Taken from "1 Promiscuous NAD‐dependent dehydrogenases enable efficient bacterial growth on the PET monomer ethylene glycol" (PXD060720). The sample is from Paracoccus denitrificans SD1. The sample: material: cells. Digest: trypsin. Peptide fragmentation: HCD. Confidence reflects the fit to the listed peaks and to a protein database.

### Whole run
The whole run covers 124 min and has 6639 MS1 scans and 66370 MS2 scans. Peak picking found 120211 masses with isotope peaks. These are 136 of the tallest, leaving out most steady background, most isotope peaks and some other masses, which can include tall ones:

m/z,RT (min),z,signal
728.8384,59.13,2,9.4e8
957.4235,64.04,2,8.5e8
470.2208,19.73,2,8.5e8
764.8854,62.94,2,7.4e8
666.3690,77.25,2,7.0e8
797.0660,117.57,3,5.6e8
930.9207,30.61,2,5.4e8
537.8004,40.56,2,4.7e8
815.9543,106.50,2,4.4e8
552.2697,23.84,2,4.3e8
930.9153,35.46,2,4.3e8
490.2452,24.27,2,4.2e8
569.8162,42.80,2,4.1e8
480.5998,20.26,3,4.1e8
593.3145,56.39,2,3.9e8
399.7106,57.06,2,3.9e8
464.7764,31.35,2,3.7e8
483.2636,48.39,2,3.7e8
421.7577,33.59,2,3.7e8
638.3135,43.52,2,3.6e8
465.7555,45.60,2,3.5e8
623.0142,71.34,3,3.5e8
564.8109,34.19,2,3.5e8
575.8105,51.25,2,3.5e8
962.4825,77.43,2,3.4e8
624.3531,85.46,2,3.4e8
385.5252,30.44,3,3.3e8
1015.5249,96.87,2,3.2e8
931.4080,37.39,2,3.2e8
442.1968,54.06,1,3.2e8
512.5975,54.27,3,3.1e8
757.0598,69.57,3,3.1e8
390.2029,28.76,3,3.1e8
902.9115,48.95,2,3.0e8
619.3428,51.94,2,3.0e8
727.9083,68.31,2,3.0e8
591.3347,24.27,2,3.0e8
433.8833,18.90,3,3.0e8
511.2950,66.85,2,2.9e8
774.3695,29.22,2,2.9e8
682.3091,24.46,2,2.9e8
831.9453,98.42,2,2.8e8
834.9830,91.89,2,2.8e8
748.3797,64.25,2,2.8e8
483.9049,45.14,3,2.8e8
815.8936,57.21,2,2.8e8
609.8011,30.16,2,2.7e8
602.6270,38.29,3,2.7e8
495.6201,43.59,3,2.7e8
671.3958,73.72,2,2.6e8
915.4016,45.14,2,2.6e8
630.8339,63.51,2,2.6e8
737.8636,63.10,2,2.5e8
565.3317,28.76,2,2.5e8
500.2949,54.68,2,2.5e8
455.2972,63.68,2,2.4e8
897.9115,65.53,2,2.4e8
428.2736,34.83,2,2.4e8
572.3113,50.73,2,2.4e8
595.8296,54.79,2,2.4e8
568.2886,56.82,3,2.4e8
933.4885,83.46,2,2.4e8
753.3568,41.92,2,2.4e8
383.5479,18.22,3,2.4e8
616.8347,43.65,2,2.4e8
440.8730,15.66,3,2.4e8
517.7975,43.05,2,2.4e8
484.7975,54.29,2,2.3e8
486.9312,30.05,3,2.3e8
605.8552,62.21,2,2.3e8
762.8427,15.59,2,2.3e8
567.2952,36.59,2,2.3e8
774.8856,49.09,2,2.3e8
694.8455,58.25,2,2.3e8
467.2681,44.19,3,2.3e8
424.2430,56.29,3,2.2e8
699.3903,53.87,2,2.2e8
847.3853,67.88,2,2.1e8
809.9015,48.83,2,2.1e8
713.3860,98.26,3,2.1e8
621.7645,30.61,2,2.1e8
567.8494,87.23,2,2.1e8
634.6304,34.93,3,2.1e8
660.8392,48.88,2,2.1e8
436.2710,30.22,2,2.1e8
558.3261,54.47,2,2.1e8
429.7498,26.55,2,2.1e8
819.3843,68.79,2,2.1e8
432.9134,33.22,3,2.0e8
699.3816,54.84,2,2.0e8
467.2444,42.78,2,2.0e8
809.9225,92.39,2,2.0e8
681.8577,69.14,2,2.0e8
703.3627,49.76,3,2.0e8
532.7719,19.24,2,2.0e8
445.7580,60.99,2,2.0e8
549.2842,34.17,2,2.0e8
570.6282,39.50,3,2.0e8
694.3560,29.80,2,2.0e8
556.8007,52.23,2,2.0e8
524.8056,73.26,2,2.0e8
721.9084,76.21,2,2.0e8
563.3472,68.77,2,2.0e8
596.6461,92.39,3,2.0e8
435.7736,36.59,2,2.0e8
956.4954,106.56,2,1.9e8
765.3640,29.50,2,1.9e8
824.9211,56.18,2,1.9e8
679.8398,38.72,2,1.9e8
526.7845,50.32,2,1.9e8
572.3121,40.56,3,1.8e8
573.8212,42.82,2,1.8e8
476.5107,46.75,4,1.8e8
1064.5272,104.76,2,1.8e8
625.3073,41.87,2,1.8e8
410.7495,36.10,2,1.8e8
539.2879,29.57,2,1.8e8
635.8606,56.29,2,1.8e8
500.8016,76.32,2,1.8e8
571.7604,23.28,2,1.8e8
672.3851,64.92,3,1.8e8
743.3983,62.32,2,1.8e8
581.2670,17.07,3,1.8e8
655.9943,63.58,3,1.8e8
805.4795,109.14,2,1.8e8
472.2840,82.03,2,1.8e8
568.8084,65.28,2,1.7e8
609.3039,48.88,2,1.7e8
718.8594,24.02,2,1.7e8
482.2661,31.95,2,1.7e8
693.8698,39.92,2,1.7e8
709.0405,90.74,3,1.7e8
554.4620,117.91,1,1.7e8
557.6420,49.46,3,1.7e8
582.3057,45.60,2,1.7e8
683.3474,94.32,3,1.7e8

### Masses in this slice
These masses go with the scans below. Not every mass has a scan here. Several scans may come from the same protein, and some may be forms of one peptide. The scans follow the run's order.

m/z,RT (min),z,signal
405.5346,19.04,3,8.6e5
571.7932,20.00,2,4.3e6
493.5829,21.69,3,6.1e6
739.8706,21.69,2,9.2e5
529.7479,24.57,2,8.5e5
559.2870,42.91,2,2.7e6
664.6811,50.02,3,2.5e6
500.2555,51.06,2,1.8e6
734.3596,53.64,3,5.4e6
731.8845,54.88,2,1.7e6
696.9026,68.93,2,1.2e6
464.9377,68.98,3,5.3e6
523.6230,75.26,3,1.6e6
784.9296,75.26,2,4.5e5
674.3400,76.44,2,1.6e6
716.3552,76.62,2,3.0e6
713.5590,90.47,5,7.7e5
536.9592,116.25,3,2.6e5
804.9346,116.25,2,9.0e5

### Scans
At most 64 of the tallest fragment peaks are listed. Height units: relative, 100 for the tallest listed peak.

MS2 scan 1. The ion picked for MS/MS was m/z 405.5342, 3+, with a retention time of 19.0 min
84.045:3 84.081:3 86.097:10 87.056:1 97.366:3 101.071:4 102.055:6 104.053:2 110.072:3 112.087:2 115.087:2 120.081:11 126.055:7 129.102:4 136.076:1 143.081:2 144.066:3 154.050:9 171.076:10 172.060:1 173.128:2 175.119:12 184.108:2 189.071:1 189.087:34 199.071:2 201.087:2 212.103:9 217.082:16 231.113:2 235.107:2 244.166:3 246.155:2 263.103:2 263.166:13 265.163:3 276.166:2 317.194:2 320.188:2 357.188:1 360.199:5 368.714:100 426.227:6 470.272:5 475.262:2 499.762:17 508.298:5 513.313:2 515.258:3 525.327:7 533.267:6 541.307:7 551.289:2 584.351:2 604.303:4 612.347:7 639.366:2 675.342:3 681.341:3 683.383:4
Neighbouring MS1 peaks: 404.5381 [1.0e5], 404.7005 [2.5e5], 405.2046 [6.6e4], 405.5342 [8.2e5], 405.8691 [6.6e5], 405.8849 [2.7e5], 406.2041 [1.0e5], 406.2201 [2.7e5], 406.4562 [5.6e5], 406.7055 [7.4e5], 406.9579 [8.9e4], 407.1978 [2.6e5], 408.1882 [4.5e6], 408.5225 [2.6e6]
Rank 1: SEFDPNPPRR (prob. 0.99)
Source protein: tRNA (guanine-N(7)-)-methyltransferase (trmB, A1B475)
Fragment ions:
y1 175.119
y4 525.327
y4++ 263.166
y5 639.366
y5++ 320.188
y6++ 368.714
y7++ 426.227
y8++ 499.762
b2 217.082
y4-NH3 508.298
y6-NH3++ 360.199
b2-H2O 199.071
a2 189.087
internal-PN-CO 184.108
internal-PN 212.103
internal-FD-CO 235.107
internal-FD 263.103
immonium E-H2O 84.045
immonium N 87.056
immonium E 102.055
immonium R-NH3 112.087
immonium F 120.081
Likely co-fragmented peptide: REALAAAESAAR [z=3] - y2 246.155, y3 317.194, b3 357.188, b4 470.272, y5 533.267, b5 541.307, y6 604.303, b6 612.347, y7 675.342, b7 683.383

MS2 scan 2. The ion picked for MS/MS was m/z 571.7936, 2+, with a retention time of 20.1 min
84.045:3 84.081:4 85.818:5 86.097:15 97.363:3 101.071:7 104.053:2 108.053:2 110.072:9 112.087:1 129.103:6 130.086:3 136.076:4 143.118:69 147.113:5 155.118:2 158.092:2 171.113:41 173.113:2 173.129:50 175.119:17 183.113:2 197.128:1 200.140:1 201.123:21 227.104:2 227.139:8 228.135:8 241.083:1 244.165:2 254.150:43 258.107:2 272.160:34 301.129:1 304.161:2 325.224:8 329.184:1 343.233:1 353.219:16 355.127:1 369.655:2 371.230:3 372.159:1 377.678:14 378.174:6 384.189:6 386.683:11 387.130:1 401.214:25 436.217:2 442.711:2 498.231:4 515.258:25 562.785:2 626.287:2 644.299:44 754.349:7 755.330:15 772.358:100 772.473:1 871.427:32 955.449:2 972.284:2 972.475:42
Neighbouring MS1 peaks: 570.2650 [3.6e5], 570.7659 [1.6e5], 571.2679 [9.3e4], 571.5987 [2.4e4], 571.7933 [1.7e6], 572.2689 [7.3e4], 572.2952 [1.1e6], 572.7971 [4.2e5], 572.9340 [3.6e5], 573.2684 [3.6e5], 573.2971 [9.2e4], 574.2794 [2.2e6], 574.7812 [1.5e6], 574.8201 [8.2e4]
Rank 1: GITVQENPER (prob. 0.99)
Source protein: tRNA (guanine-N(7)-)-methyltransferase (trmB, A1B475)
Fragment ions:
y1 175.119
y2 304.161
y3 401.214
y4 515.258
y5 644.299
y6 772.358
y6++ 386.683
y7 871.427
y7++ 436.217
y8 972.475
b2 171.113
b3 272.160
b4 371.230
y1-NH3 158.092
y3-NH3 384.189
y4-NH3 498.231
y5-H2O 626.287
y6-H2O 754.349
y6-NH3 755.330
y6-H2O++ 377.678
y6-NH3++ 378.174
y8-NH3 955.449
b3-H2O 254.150
b4-H2O 353.219
a2 143.118
a3 244.165
a4 343.233
p-H2O++ 562.785
internal-TV-CO 173.129
internal-TV-H2O 183.113
internal-VQ-CO 200.140
internal-TV 201.123
internal-PE 227.104
internal-VQ 228.135
internal-QE 258.107
internal-TVQ 329.184
immonium E-H2O 84.045
immonium L/I 86.097
immonium Q 101.071
immonium R-NH3 112.087

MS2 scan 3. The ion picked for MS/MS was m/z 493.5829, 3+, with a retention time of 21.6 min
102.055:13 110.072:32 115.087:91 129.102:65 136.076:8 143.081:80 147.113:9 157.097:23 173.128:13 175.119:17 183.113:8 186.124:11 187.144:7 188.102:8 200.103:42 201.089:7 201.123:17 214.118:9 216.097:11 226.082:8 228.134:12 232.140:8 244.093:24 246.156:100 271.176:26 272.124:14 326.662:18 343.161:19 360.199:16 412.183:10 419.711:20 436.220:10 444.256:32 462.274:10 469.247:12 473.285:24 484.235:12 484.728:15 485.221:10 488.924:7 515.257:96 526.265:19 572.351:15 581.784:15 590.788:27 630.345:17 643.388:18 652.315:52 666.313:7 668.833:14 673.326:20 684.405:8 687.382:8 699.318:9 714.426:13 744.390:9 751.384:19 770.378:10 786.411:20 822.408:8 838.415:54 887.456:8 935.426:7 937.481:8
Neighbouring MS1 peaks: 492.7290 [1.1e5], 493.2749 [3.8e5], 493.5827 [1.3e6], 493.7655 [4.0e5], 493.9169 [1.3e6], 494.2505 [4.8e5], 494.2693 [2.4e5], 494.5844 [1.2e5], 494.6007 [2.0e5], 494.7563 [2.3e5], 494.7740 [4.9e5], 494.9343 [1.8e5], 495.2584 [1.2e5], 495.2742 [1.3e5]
Rank 1: AAGVENVSVHPGDAR (prob. 0.99)
Source protein: tRNA (guanine-N(7)-)-methyltransferase (trmB, A1B475)
Fragment ions:
y1 175.119
y2 246.156
y5 515.257
y6 652.315
y6++ 326.662
y7 751.384
y8 838.415
y8++ 419.711
y9 937.481
y9++ 469.247
y10++ 526.265
y11++ 590.788
y13++ 668.833
b2 143.081
b3 200.103
y11-H2O++ 581.784
a2 115.087
internal-GV-CO 129.102
internal-GV 157.097
internal-NV-CO 186.124
internal-NV 214.118
internal-EN-CO 216.097
internal-EN-H2O 226.082
internal-AGV 228.134
internal-EN 244.093
internal-VEN 343.161
immonium E 102.055
immonium H 110.072

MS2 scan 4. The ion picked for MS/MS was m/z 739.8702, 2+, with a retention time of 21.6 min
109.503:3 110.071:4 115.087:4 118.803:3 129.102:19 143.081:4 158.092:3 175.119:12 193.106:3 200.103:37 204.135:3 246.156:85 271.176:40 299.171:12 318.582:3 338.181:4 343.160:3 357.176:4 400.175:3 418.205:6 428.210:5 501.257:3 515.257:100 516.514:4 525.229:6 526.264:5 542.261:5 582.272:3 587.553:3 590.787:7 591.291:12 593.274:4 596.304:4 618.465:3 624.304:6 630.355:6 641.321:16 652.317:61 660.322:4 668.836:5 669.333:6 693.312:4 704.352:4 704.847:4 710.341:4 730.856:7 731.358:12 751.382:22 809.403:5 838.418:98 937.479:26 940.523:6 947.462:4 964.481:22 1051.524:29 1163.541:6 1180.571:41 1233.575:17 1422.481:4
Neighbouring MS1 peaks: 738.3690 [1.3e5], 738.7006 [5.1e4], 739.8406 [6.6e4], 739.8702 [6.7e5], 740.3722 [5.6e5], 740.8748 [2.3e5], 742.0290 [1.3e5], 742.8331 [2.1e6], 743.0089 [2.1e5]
The same neutral mass as scan 3, in a different charge state and at about the same time. Recurring here: that scan's y5, y6, y7, y8, y9, y10++, y11++ and y13++.
Rank 1: AAGVENVSVHPGDAR (prob. 0.99)
Source protein: tRNA (guanine-N(7)-)-methyltransferase (trmB, A1B475)
Fragment ions:
y1 175.119
y2 246.156
y4 418.205
y5 515.257
y6 652.317
y7 751.382
y8 838.418
y9 937.479
y10 1051.524
y10++ 526.264
y11 1180.571
y11++ 590.787
y13++ 668.836
y14++ 704.352
b2 143.081
b3 200.103
b4 299.171
b5 428.210
b6 542.261
b7 641.321
b10 964.481
b13 1233.575
y1-NH3 158.092
y11-NH3 1163.541
y11-NH3++ 582.272
y13-NH3++ 660.322
b6-NH3 525.229
b7-NH3 624.304
b8-H2O 710.341
b9-H2O 809.403
b10-NH3 947.462
a2 115.087
a4 271.176
p-H2O++ 730.856
p-NH3++ 731.358
internal-VEN 343.160
internal-AGVE 357.176
immonium H 110.071
y13++ iso1 669.333
y14++ iso1 704.847

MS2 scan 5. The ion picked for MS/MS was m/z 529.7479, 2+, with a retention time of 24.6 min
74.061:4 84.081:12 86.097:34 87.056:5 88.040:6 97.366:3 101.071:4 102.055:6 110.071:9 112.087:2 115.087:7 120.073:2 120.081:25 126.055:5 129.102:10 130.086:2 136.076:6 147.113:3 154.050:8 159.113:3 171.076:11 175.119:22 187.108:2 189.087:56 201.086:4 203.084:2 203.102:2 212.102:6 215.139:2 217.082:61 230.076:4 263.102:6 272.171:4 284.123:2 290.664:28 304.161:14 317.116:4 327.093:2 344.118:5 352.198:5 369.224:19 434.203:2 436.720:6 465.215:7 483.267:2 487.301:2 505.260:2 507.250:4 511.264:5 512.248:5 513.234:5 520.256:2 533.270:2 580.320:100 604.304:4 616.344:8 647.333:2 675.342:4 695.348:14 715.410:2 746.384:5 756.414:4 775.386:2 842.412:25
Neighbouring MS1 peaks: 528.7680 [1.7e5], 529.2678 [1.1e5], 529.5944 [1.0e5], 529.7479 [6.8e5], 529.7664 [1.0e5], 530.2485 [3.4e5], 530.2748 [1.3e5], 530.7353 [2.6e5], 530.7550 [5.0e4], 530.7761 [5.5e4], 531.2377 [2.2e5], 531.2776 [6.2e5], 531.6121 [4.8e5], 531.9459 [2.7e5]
Against scan 1, the neutral mass is about 156.10 Da lighter. Recurring here: that scan's b2 and y1. Shifted by that mass, divided by the ion's charge: scan 1's y4 to 369.224 (y3 here), y5 to 483.267 (y4 here), y6++ to 290.664 (y5++ here).
Rank 1: SEFDPNPPR (prob. 0.99)
Source protein: tRNA (guanine-N(7)-)-methyltransferase (trmB, A1B475)
Fragment ions:
y1 175.119
y2 272.171
y3 369.224
y4 483.267
y5 580.320
y5++ 290.664
y6 695.348
y7 842.412
b2 217.082
y3-NH3 352.198
a2 189.087
internal-PN 212.102
internal-FD 263.102
immonium N 87.056
immonium D 88.040
immonium E 102.055
immonium R-NH3 112.087
immonium F 120.081
Likely co-fragmented peptide: DNNVEQALR [z=2] - b2 230.076, b3 344.118, y4 487.301, y5 616.344, y6 715.410

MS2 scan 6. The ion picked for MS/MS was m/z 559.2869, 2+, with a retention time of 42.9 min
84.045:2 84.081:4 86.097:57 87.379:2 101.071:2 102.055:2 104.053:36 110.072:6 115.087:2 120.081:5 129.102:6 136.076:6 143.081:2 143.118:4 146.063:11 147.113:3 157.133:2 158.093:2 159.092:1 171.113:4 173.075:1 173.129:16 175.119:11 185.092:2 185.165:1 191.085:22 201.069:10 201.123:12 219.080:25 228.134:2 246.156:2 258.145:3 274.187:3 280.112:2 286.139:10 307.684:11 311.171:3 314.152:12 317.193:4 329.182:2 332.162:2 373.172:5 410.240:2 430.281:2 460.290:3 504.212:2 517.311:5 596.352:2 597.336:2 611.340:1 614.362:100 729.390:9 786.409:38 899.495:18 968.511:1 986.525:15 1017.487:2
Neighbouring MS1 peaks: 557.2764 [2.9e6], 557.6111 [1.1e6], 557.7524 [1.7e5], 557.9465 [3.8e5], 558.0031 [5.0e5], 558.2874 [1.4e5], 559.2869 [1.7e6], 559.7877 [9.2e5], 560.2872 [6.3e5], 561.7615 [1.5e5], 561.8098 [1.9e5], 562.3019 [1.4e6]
Rank 1: MSLGDPSLAAR (prob. 0.99)
Source protein: NAD-dependent epimerase/dehydratase (Pden_5023, A1BC39)
Fragment ions:
y1 175.119
y2 246.156
y3 317.193
y4 430.281
y5 517.311
y6 614.362
y6++ 307.684
y7 729.390
y8 786.409
y9 899.495
y10 986.525
b2 219.080
b3 332.162
b5 504.212
y1-NH3 158.093
y6-H2O 596.352
y6-NH3 597.336
y10-H2O 968.511
b2-H2O 201.069
b3-H2O 314.152
a2 191.085
internal-AA-CO 115.087
internal-AA 143.081
internal-LG-CO 143.118
internal-LG 171.113
internal-SL-CO 173.129
internal-PS 185.092
internal-SL 201.123
internal-SLG 258.145
internal-LGD 286.139
internal-SLGD 373.172
immonium L/I 86.097
immonium M 104.053

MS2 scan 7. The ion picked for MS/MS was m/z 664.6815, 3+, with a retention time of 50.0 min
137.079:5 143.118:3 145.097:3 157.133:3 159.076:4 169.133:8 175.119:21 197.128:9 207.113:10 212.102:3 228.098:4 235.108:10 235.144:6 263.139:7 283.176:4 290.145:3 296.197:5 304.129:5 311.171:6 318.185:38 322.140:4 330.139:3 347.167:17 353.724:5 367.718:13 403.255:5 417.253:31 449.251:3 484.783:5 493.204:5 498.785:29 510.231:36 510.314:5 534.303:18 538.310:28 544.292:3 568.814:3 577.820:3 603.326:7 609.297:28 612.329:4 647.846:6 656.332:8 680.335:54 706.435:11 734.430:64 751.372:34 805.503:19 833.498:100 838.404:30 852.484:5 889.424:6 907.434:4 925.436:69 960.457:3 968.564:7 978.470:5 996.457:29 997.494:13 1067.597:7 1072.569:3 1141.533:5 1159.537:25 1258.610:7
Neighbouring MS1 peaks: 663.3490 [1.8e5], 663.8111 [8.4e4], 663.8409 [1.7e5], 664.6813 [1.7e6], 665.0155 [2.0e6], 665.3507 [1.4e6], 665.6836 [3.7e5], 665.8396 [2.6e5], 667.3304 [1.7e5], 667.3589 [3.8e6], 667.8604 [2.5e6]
Rank 1: ARPGGVPVVYASSAAVYGDR (prob. 0.99)
Source protein: NAD-dependent epimerase/dehydratase (Pden_5023, A1BC39)
Fragment ions:
y1 175.119
y2 290.145
y3 347.167
y4 510.231
y5 609.297
y6 680.335
y7 751.372
y8 838.404
y9 925.436
y11 1159.537
y12 1258.610
b6 538.310
b7++ 318.185
b8 734.430
b8++ 367.718
b9 833.498
b9++ 417.253
b10++ 498.785
b11 1067.597
b11++ 534.303
b12++ 577.820
y3-NH3 330.139
y4-NH3 493.204
y9-H2O 907.434
y10-H2O 978.470
y11-H2O 1141.533
b12-H2O++ 568.814
b13-H2O++ 612.329
b14-H2O++ 647.846
a6 510.314
a8 706.435
a9 805.503
internal-AS 159.076
internal-VP-CO 169.133
internal-VP 197.128
internal-YA-CO 207.113
internal-PGG 212.102
internal-YA 235.108
internal-VY-CO 235.144
internal-VY 263.139
internal-VPV 296.197
internal-YAS-H2O 304.129
internal-PGGV 311.171
internal-YAS 322.140

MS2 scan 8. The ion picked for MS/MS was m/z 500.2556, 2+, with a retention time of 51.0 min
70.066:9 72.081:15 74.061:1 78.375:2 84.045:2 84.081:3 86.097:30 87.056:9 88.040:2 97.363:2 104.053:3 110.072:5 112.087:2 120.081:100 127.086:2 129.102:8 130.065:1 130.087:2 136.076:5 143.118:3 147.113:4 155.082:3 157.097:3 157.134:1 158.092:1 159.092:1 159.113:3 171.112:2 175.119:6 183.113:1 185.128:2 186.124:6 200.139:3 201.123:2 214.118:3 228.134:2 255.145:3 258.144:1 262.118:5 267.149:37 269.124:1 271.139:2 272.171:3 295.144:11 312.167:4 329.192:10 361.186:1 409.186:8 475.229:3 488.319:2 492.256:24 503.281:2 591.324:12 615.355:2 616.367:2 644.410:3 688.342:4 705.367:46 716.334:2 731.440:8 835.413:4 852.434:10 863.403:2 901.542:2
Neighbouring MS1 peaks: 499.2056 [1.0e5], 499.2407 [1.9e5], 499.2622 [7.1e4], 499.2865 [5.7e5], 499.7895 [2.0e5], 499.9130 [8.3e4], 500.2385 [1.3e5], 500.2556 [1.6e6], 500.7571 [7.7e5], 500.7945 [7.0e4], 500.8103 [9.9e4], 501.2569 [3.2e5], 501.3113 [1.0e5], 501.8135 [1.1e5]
Rank 1: FFNVYGPR (prob. 0.99)
Source protein: NAD-dependent epimerase/dehydratase (Pden_5023, A1BC39)
Fragment ions:
y1 175.119
y2 272.171
y3 329.192
y4 492.256
y5 591.324
y6 705.367
y7 852.434
b2 295.144
b3 409.186
y1-NH3 158.092
y2-NH3 255.145
y3-NH3 312.167
y4-NH3 475.229
y6-NH3 688.342
y7-NH3 835.413
a2 267.149
internal-GP-CO 127.086
internal-GP 155.082
internal-NV-CO 186.124
internal-NV 214.118
internal-FN 262.118
internal-FNV 361.186
immonium P 70.066
immonium V 72.081
immonium N 87.056
immonium R-NH3 112.087
immonium F 120.081
immonium Y 136.076
Likely co-fragmented peptide: VGISGVVLTR [z=2] - b2 157.097, y4 488.319, y6 644.410, y7 731.440, y9 901.542

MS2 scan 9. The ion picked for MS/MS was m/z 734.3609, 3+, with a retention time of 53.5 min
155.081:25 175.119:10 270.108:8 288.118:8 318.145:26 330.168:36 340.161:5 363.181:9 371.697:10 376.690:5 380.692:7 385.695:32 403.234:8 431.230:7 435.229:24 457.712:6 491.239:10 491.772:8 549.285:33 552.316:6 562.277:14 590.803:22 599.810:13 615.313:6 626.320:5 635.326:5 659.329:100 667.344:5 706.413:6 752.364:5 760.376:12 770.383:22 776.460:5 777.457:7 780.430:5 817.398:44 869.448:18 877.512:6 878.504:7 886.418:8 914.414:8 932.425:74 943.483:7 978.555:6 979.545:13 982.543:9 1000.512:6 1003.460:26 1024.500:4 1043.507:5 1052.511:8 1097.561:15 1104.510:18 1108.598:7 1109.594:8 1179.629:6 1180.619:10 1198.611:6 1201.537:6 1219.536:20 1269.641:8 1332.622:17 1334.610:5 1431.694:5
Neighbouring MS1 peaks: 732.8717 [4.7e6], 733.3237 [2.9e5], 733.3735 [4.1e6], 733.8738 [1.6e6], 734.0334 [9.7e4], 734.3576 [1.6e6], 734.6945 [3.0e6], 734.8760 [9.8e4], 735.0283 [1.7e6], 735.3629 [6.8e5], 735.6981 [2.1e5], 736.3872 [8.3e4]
Rank 1: no peptide assigned

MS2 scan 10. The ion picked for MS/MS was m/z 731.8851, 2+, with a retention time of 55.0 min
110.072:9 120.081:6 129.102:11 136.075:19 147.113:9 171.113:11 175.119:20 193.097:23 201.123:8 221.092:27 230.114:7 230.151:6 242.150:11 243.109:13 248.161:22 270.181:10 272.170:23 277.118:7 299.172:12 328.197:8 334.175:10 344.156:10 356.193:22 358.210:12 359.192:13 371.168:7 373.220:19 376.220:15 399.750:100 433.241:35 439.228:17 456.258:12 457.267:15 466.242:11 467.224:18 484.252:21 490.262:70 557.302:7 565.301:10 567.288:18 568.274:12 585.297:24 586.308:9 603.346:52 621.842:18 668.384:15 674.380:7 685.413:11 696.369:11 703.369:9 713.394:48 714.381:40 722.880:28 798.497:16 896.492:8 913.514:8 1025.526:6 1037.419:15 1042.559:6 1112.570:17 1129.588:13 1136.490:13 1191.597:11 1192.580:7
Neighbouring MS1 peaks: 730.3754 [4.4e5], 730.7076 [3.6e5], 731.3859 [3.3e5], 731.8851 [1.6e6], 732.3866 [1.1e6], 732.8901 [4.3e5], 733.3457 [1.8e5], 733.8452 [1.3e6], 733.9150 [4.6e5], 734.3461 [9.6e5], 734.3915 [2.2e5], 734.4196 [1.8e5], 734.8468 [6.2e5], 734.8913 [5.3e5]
Rank 1: GYLSEDLGSLRPR (prob. 0.99)
Source protein: tRNA (guanine-N(7)-)-methyltransferase (trmB, A1B475)
Fragment ions:
y1 175.119
y2 272.170
y6 685.413
y7 798.497
y7++ 399.750
y8 913.514
y8++ 457.267
y9 1042.559
y10 1129.588
y10++ 565.301
y11++ 621.842
y12++ 703.369
b2 221.092
b3 334.175
b11 1191.597
y6-NH3 668.384
y8-NH3 896.492
y9-NH3 1025.526
y10-NH3 1112.570
a2 193.097
p-H2O++ 722.880
immonium Y 136.075

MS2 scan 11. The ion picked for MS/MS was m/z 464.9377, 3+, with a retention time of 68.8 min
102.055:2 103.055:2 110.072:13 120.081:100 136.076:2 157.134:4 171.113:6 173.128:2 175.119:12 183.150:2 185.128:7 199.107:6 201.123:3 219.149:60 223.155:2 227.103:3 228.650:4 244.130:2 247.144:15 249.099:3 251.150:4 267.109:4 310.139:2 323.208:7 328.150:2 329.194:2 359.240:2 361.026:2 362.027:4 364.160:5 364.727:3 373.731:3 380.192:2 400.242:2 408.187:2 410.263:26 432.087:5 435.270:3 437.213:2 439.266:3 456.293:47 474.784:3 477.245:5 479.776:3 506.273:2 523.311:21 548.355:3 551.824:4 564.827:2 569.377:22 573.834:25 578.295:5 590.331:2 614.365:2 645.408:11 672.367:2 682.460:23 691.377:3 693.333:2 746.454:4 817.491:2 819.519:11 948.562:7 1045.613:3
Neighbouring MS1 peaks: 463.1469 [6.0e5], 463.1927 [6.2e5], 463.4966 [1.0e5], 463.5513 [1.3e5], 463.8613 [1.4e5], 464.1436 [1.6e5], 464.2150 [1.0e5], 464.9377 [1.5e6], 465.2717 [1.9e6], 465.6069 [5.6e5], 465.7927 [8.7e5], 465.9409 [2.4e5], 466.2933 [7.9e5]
Rank 1: FVTPEHLIPLAR (prob. 0.99)
Source protein: tRNA (guanine-N(7)-)-methyltransferase (trmB, A1B475)
Fragment ions:
y1 175.119
y3 359.240
y4 456.293
y4++ 228.650
y5 569.377
y6 682.460
y7 819.519
y7++ 410.263
y8 948.562
y8++ 474.784
y9 1045.613
y9++ 523.311
y10++ 573.834
b2 247.144
y4-NH3 439.266
y10-H2O++ 564.827
y11-H2O++ 614.365
b6-H2O 693.333
a2 219.149
internal-TP-CO 171.113
internal-VT-CO 173.128
internal-TP 199.107
internal-VT 201.123
internal-HL-CO 223.155
internal-PE 227.103
internal-EH-H2O 249.099
internal-HL 251.150
internal-EH 267.109
internal-TPE-H2O 310.139
internal-TPE 328.150
internal-PEH 364.160
internal-EHL 380.192
internal-PEHL 477.245
internal-PEHLI 590.331
immonium E 102.055
immonium H 110.072
immonium F 120.081
Likely co-fragmented peptide: LATPLFLR [z=2] - b2 185.128, y3 435.270, y4 548.355, y5 645.408, y6 746.454, y7 817.491

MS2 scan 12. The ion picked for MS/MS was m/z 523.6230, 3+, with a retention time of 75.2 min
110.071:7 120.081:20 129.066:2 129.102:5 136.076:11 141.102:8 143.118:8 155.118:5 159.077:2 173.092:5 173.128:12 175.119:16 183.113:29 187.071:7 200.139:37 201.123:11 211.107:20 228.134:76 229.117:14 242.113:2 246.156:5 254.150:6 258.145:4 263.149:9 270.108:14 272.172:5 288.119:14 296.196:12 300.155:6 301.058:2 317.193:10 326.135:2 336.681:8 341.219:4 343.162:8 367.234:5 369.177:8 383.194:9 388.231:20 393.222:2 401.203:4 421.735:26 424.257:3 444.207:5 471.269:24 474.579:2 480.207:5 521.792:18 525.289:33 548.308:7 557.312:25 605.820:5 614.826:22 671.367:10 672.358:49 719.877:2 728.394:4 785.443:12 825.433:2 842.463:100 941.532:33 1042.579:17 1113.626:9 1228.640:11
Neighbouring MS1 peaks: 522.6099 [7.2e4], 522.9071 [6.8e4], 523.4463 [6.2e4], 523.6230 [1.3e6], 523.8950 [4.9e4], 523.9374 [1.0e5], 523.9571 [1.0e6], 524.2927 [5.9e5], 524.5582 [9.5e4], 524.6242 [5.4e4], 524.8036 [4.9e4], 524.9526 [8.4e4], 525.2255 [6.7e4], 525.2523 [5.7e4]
Rank 1: INLDATVGLFHAAAR (prob. 0.99)
Source protein: NAD-dependent epimerase/dehydratase (Pden_5023, A1BC39)
Fragment ions:
y1 175.119
y2 246.156
y3 317.193
y4 388.231
y5 525.289
y5++ 263.149
y6 672.358
y6++ 336.681
y7 785.443
y7++ 393.222
y8 842.463
y8++ 421.735
y9 941.532
y9++ 471.269
y10 1042.579
y10++ 521.792
y11 1113.626
y11++ 557.312
y12 1228.640
y12++ 614.826
y13++ 671.367
y14++ 728.394
b2 228.134
b3 341.219
y8-NH3 825.433
y11-H2O++ 548.308
y12-H2O++ 605.820
y14-NH3++ 719.877
b2-NH3 211.107
a2 200.139
internal-DA-CO 159.077
internal-AT 173.092
internal-TV-CO 173.128
internal-TV-H2O 183.113
internal-DA 187.071
internal-TV 201.123
internal-LD 229.117
internal-TVG 258.145
internal-DAT-H2O 270.108
internal-DAT 288.119
internal-LDA 300.155
internal-NLD 343.162
internal-LDAT 401.203
immonium H 110.071
immonium F 120.081

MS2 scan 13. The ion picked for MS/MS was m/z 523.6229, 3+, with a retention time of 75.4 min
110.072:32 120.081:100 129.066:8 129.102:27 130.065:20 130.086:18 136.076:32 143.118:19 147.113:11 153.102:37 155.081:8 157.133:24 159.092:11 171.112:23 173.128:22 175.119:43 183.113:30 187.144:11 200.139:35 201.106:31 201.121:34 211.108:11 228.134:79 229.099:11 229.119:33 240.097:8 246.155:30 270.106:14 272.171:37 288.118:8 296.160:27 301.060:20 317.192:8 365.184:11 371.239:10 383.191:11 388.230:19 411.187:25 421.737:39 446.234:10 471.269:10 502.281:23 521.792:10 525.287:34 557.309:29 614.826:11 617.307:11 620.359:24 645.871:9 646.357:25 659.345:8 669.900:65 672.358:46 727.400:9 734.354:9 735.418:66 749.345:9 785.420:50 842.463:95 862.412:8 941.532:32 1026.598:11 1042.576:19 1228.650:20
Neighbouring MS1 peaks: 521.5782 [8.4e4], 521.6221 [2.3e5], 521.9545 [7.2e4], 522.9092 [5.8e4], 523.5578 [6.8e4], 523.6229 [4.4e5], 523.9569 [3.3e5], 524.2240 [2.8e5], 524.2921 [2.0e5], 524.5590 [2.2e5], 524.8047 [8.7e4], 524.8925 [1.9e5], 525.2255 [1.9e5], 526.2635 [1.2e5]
The same precursor as scan 12 and at about the same time. Recurring here: that scan's y8++, y9, y9++, y10, y10++, y11++, y12 and y12++.
Rank 1: INLDATVGLFHAAAR (prob. 0.99)
Source protein: NAD-dependent epimerase/dehydratase (Pden_5023, A1BC39)
Fragment ions:
y1 175.119
y2 246.155
y3 317.192
y4 388.230
y5 525.287
y6 672.358
y8 842.463
y8++ 421.737
y9 941.532
y9++ 471.269
y10 1042.576
y10++ 521.792
y11++ 557.309
y12 1228.650
y12++ 614.826
b2 228.134
b7 727.400
b2-NH3 211.108
a2 200.139
internal-GL-CO 143.118
internal-GL 171.112
internal-LD 229.119
internal-DAT-H2O 270.106
internal-DAT 288.118
immonium H 110.072
immonium F 120.081

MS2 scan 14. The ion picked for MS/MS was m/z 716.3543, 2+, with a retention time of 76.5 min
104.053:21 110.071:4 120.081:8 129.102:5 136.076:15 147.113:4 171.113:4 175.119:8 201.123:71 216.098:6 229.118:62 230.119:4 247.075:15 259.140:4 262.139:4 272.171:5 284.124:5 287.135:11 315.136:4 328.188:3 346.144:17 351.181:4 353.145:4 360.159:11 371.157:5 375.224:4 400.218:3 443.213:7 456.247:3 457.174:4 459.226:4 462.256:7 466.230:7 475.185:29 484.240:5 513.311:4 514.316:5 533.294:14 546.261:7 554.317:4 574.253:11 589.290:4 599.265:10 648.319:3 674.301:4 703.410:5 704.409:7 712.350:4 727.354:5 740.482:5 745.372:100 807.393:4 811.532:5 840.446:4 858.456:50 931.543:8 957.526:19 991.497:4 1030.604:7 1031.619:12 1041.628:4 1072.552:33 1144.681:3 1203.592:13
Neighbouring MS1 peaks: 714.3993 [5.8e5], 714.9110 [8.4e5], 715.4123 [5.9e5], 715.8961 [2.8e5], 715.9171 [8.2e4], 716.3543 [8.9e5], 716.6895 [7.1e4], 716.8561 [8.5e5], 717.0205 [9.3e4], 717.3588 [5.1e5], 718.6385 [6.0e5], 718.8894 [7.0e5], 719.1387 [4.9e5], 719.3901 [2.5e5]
Rank 1: DLMDVLPDASIDK (prob. 0.99)
Source protein: tRNA (guanine-N(7)-)-methyltransferase (trmB, A1B475)
Fragment ions:
y1 147.113
y2 262.139
y3 375.224
y4 462.256
y5 533.294
y6 648.319
y7 745.372
y8 858.456
y9 957.526
y10 1072.552
y11 1203.592
b2 229.118
b3 360.159
b4 475.185
b5 574.253
y1-H2O 129.102
y8-H2O 840.446
b4-H2O 457.174
a2 201.123
a5 546.261
internal-MD 247.075
internal-PDA 284.124
internal-DVL 328.188
internal-MDV 346.144
internal-PDAS 371.157
internal-LMDV 459.226
internal-PDASI 484.240
internal-PDASID 599.265
immonium M 104.053
Likely co-fragmented peptide: TGGAIVNIASISGLR [z=2] - y1 175.119, b3 216.098, b4 287.135, b5 400.218, y7 703.410

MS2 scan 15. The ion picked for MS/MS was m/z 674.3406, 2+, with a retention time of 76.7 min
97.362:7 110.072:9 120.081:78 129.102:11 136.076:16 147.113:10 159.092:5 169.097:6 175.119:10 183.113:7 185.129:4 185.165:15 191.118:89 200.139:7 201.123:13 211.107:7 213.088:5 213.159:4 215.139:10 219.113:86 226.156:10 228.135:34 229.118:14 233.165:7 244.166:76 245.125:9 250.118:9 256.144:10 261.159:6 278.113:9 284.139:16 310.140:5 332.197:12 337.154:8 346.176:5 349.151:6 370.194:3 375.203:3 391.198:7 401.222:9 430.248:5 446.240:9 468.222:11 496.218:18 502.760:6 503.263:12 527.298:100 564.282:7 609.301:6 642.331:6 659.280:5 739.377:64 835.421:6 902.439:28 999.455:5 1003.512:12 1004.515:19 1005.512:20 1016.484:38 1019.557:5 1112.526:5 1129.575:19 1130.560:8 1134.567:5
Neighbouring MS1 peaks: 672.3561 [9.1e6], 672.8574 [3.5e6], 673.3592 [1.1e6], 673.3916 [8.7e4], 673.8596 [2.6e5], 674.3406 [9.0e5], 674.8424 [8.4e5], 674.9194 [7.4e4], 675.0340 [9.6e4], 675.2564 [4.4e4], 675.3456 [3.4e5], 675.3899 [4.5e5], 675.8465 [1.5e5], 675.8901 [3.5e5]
Rank 1: AFLNYPDPWPK (prob. 0.99)
Source protein: tRNA (guanine-N(7)-)-methyltransferase (trmB, A1B475)
Fragment ions:
y1 147.113
y2 244.166
y3 430.248
y4 527.298
y5 642.331
y6 739.377
y6++ 370.194
y7 902.439
y8 1016.484
y9 1129.575
b2 219.113
b3 332.197
b4 446.240
b5 609.301
y1-H2O 129.102
y2-H2O 226.156
y8-NH3 999.455
a2 191.118
internal-LN-CO 200.139
internal-PD 213.088
internal-LN 228.135
internal-FL-CO 233.165
internal-NY-CO 250.118
internal-PW-CO 256.144
internal-FL 261.159
internal-NY 278.113
internal-PW 284.139
internal-PDP 310.140
internal-FLN 375.203
internal-LNY 391.198
internal-PDPW 496.218
immonium F 120.081
immonium Y 136.076
immonium W 159.092

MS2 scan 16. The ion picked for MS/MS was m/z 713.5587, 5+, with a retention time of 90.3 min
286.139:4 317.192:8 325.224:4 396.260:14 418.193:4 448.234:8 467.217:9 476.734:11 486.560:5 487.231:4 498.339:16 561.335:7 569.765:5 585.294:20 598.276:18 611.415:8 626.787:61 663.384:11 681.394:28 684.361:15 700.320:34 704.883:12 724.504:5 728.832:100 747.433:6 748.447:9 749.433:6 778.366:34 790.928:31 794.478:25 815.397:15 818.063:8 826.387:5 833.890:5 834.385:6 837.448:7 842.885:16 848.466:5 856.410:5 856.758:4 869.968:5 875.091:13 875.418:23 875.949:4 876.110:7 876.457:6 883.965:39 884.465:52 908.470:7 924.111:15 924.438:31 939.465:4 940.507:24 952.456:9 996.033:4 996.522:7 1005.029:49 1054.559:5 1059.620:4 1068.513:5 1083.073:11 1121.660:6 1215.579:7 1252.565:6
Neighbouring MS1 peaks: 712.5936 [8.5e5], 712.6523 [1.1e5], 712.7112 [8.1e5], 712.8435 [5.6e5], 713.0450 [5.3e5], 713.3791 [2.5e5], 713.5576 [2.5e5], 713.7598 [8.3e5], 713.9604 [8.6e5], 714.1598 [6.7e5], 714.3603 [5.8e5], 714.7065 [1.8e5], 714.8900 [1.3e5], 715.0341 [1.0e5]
Rank 1: KPVAPSTIFGDDRPVWLEVGFGGGEHMVHMAAR (prob. 0.99)
Source protein: tRNA (guanine-N(7)-)-methyltransferase (trmB, A1B475)
Fragment ions:
y3 317.192
y4 448.234
y5 585.294
y6 684.361
y7 815.397
y8 952.456
y8++ 476.734
y10++ 569.765
y11++ 598.276
y12 1252.565
y12++ 626.787
y12+++ 418.193
y13++ 700.320
y13+++ 467.217
y14++ 728.832
y15++ 778.366
y16++ 842.885
y25+++ 924.111
b3 325.224
b4 396.260
b7 681.394
b8 794.478
b15++ 790.928
b16++ 883.965
b17++ 940.507
b18++ 1005.029
b19++ 1054.559
b20++ 1083.073
y16-H2O++ 833.890
b7-H2O 663.384
b18-H2O++ 996.033
b18-NH3++ 996.522
internal-PST 286.139
y16-H2O++ iso1 834.385
b16++ iso1 884.465
y25+++ iso1 924.438

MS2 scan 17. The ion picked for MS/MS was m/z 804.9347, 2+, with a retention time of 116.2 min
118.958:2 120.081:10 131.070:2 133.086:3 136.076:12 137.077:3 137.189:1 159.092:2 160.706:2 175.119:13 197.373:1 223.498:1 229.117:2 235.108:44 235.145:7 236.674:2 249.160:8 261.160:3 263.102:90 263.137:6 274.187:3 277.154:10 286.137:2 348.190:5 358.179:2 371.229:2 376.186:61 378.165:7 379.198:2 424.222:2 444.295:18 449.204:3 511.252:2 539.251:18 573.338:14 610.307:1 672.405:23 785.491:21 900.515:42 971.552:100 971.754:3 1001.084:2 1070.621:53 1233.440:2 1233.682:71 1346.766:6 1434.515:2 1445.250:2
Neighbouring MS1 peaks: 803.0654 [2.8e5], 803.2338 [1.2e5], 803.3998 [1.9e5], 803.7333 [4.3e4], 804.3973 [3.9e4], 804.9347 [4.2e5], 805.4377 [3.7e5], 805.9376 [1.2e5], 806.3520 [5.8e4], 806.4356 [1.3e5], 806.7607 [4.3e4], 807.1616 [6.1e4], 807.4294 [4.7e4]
Rank 1: DFIYVADIVEGLVR (prob. 0.99)
Source protein: NAD-dependent epimerase/dehydratase (Pden_5023, A1BC39)
Fragment ions:
y1 175.119
y2 274.187
y4 444.295
y5 573.338
y6 672.405
y7 785.491
y8 900.515
y9 971.552
y10 1070.621
y11 1233.682
y12 1346.766
b2 263.102
b3 376.186
b4 539.251
b3-H2O 358.179
a2 235.108
a3 348.190
a4 511.252
internal-DI 229.117
internal-YV-CO 235.145
internal-IY-CO 249.160
internal-FI 261.160
internal-YV 263.137
internal-IY 277.154
internal-VAD 286.137
internal-FIY 424.222
internal-YVAD 449.204
immonium F 120.081
immonium Y 136.076

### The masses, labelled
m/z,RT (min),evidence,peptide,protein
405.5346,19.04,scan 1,SEFDPNPPRR,trmB
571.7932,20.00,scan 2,GITVQENPER,trmB
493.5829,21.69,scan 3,AAGVENVSVHPGDAR,trmB
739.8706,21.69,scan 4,AAGVENVSVHPGDAR,trmB
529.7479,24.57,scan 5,SEFDPNPPR,trmB
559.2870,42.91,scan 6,MSLGDPSLAAR,NAD-dependent epimerase/dehydratase (A1BC39)
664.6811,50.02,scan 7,ARPGGVPVVYASSAAVYGDR,NAD-dependent epimerase/dehydratase (A1BC39)
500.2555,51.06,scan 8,FFNVYGPR,NAD-dependent epimerase/dehydratase (A1BC39)
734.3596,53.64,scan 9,unknown,-
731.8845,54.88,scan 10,GYLSEDLGSLRPR,trmB
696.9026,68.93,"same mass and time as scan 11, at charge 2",FVTPEHLIPLAR,trmB
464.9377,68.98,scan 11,FVTPEHLIPLAR,trmB
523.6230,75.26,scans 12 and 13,INLDATVGLFHAAAR,NAD-dependent epimerase/dehydratase (A1BC39)
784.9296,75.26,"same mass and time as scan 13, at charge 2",INLDATVGLFHAAAR,NAD-dependent epimerase/dehydratase (A1BC39)
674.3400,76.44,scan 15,AFLNYPDPWPK,trmB
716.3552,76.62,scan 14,DLMDVLPDASIDK,trmB
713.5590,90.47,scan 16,KPVAPSTIFGDDRPVWLEVGFGGGEHMVHMAAR,trmB
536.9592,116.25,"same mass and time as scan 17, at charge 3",DFIYVADIVEGLVR,NAD-dependent epimerase/dehydratase (A1BC39)
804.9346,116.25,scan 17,DFIYVADIVEGLVR,NAD-dependent epimerase/dehydratase (A1BC39)

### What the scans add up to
- Scans 1, 2, 3, 4, 5, 10, 11, 14, 15 and 16: 9 peptides of tRNA (guanine-N(7)-)-methyltransferase (trmB, A1B475). These scans cover residues 2-11, 28-83, 108-146 and 154-165 of its 233 residues.
- Scans 6, 7, 8, 12, 13 and 17: 5 peptides of NAD-dependent epimerase/dehydratase (Pden_5023, A1BC39). These scans cover residues 92-126, 170-177, 212-225 and 279-289 of its 316 residues.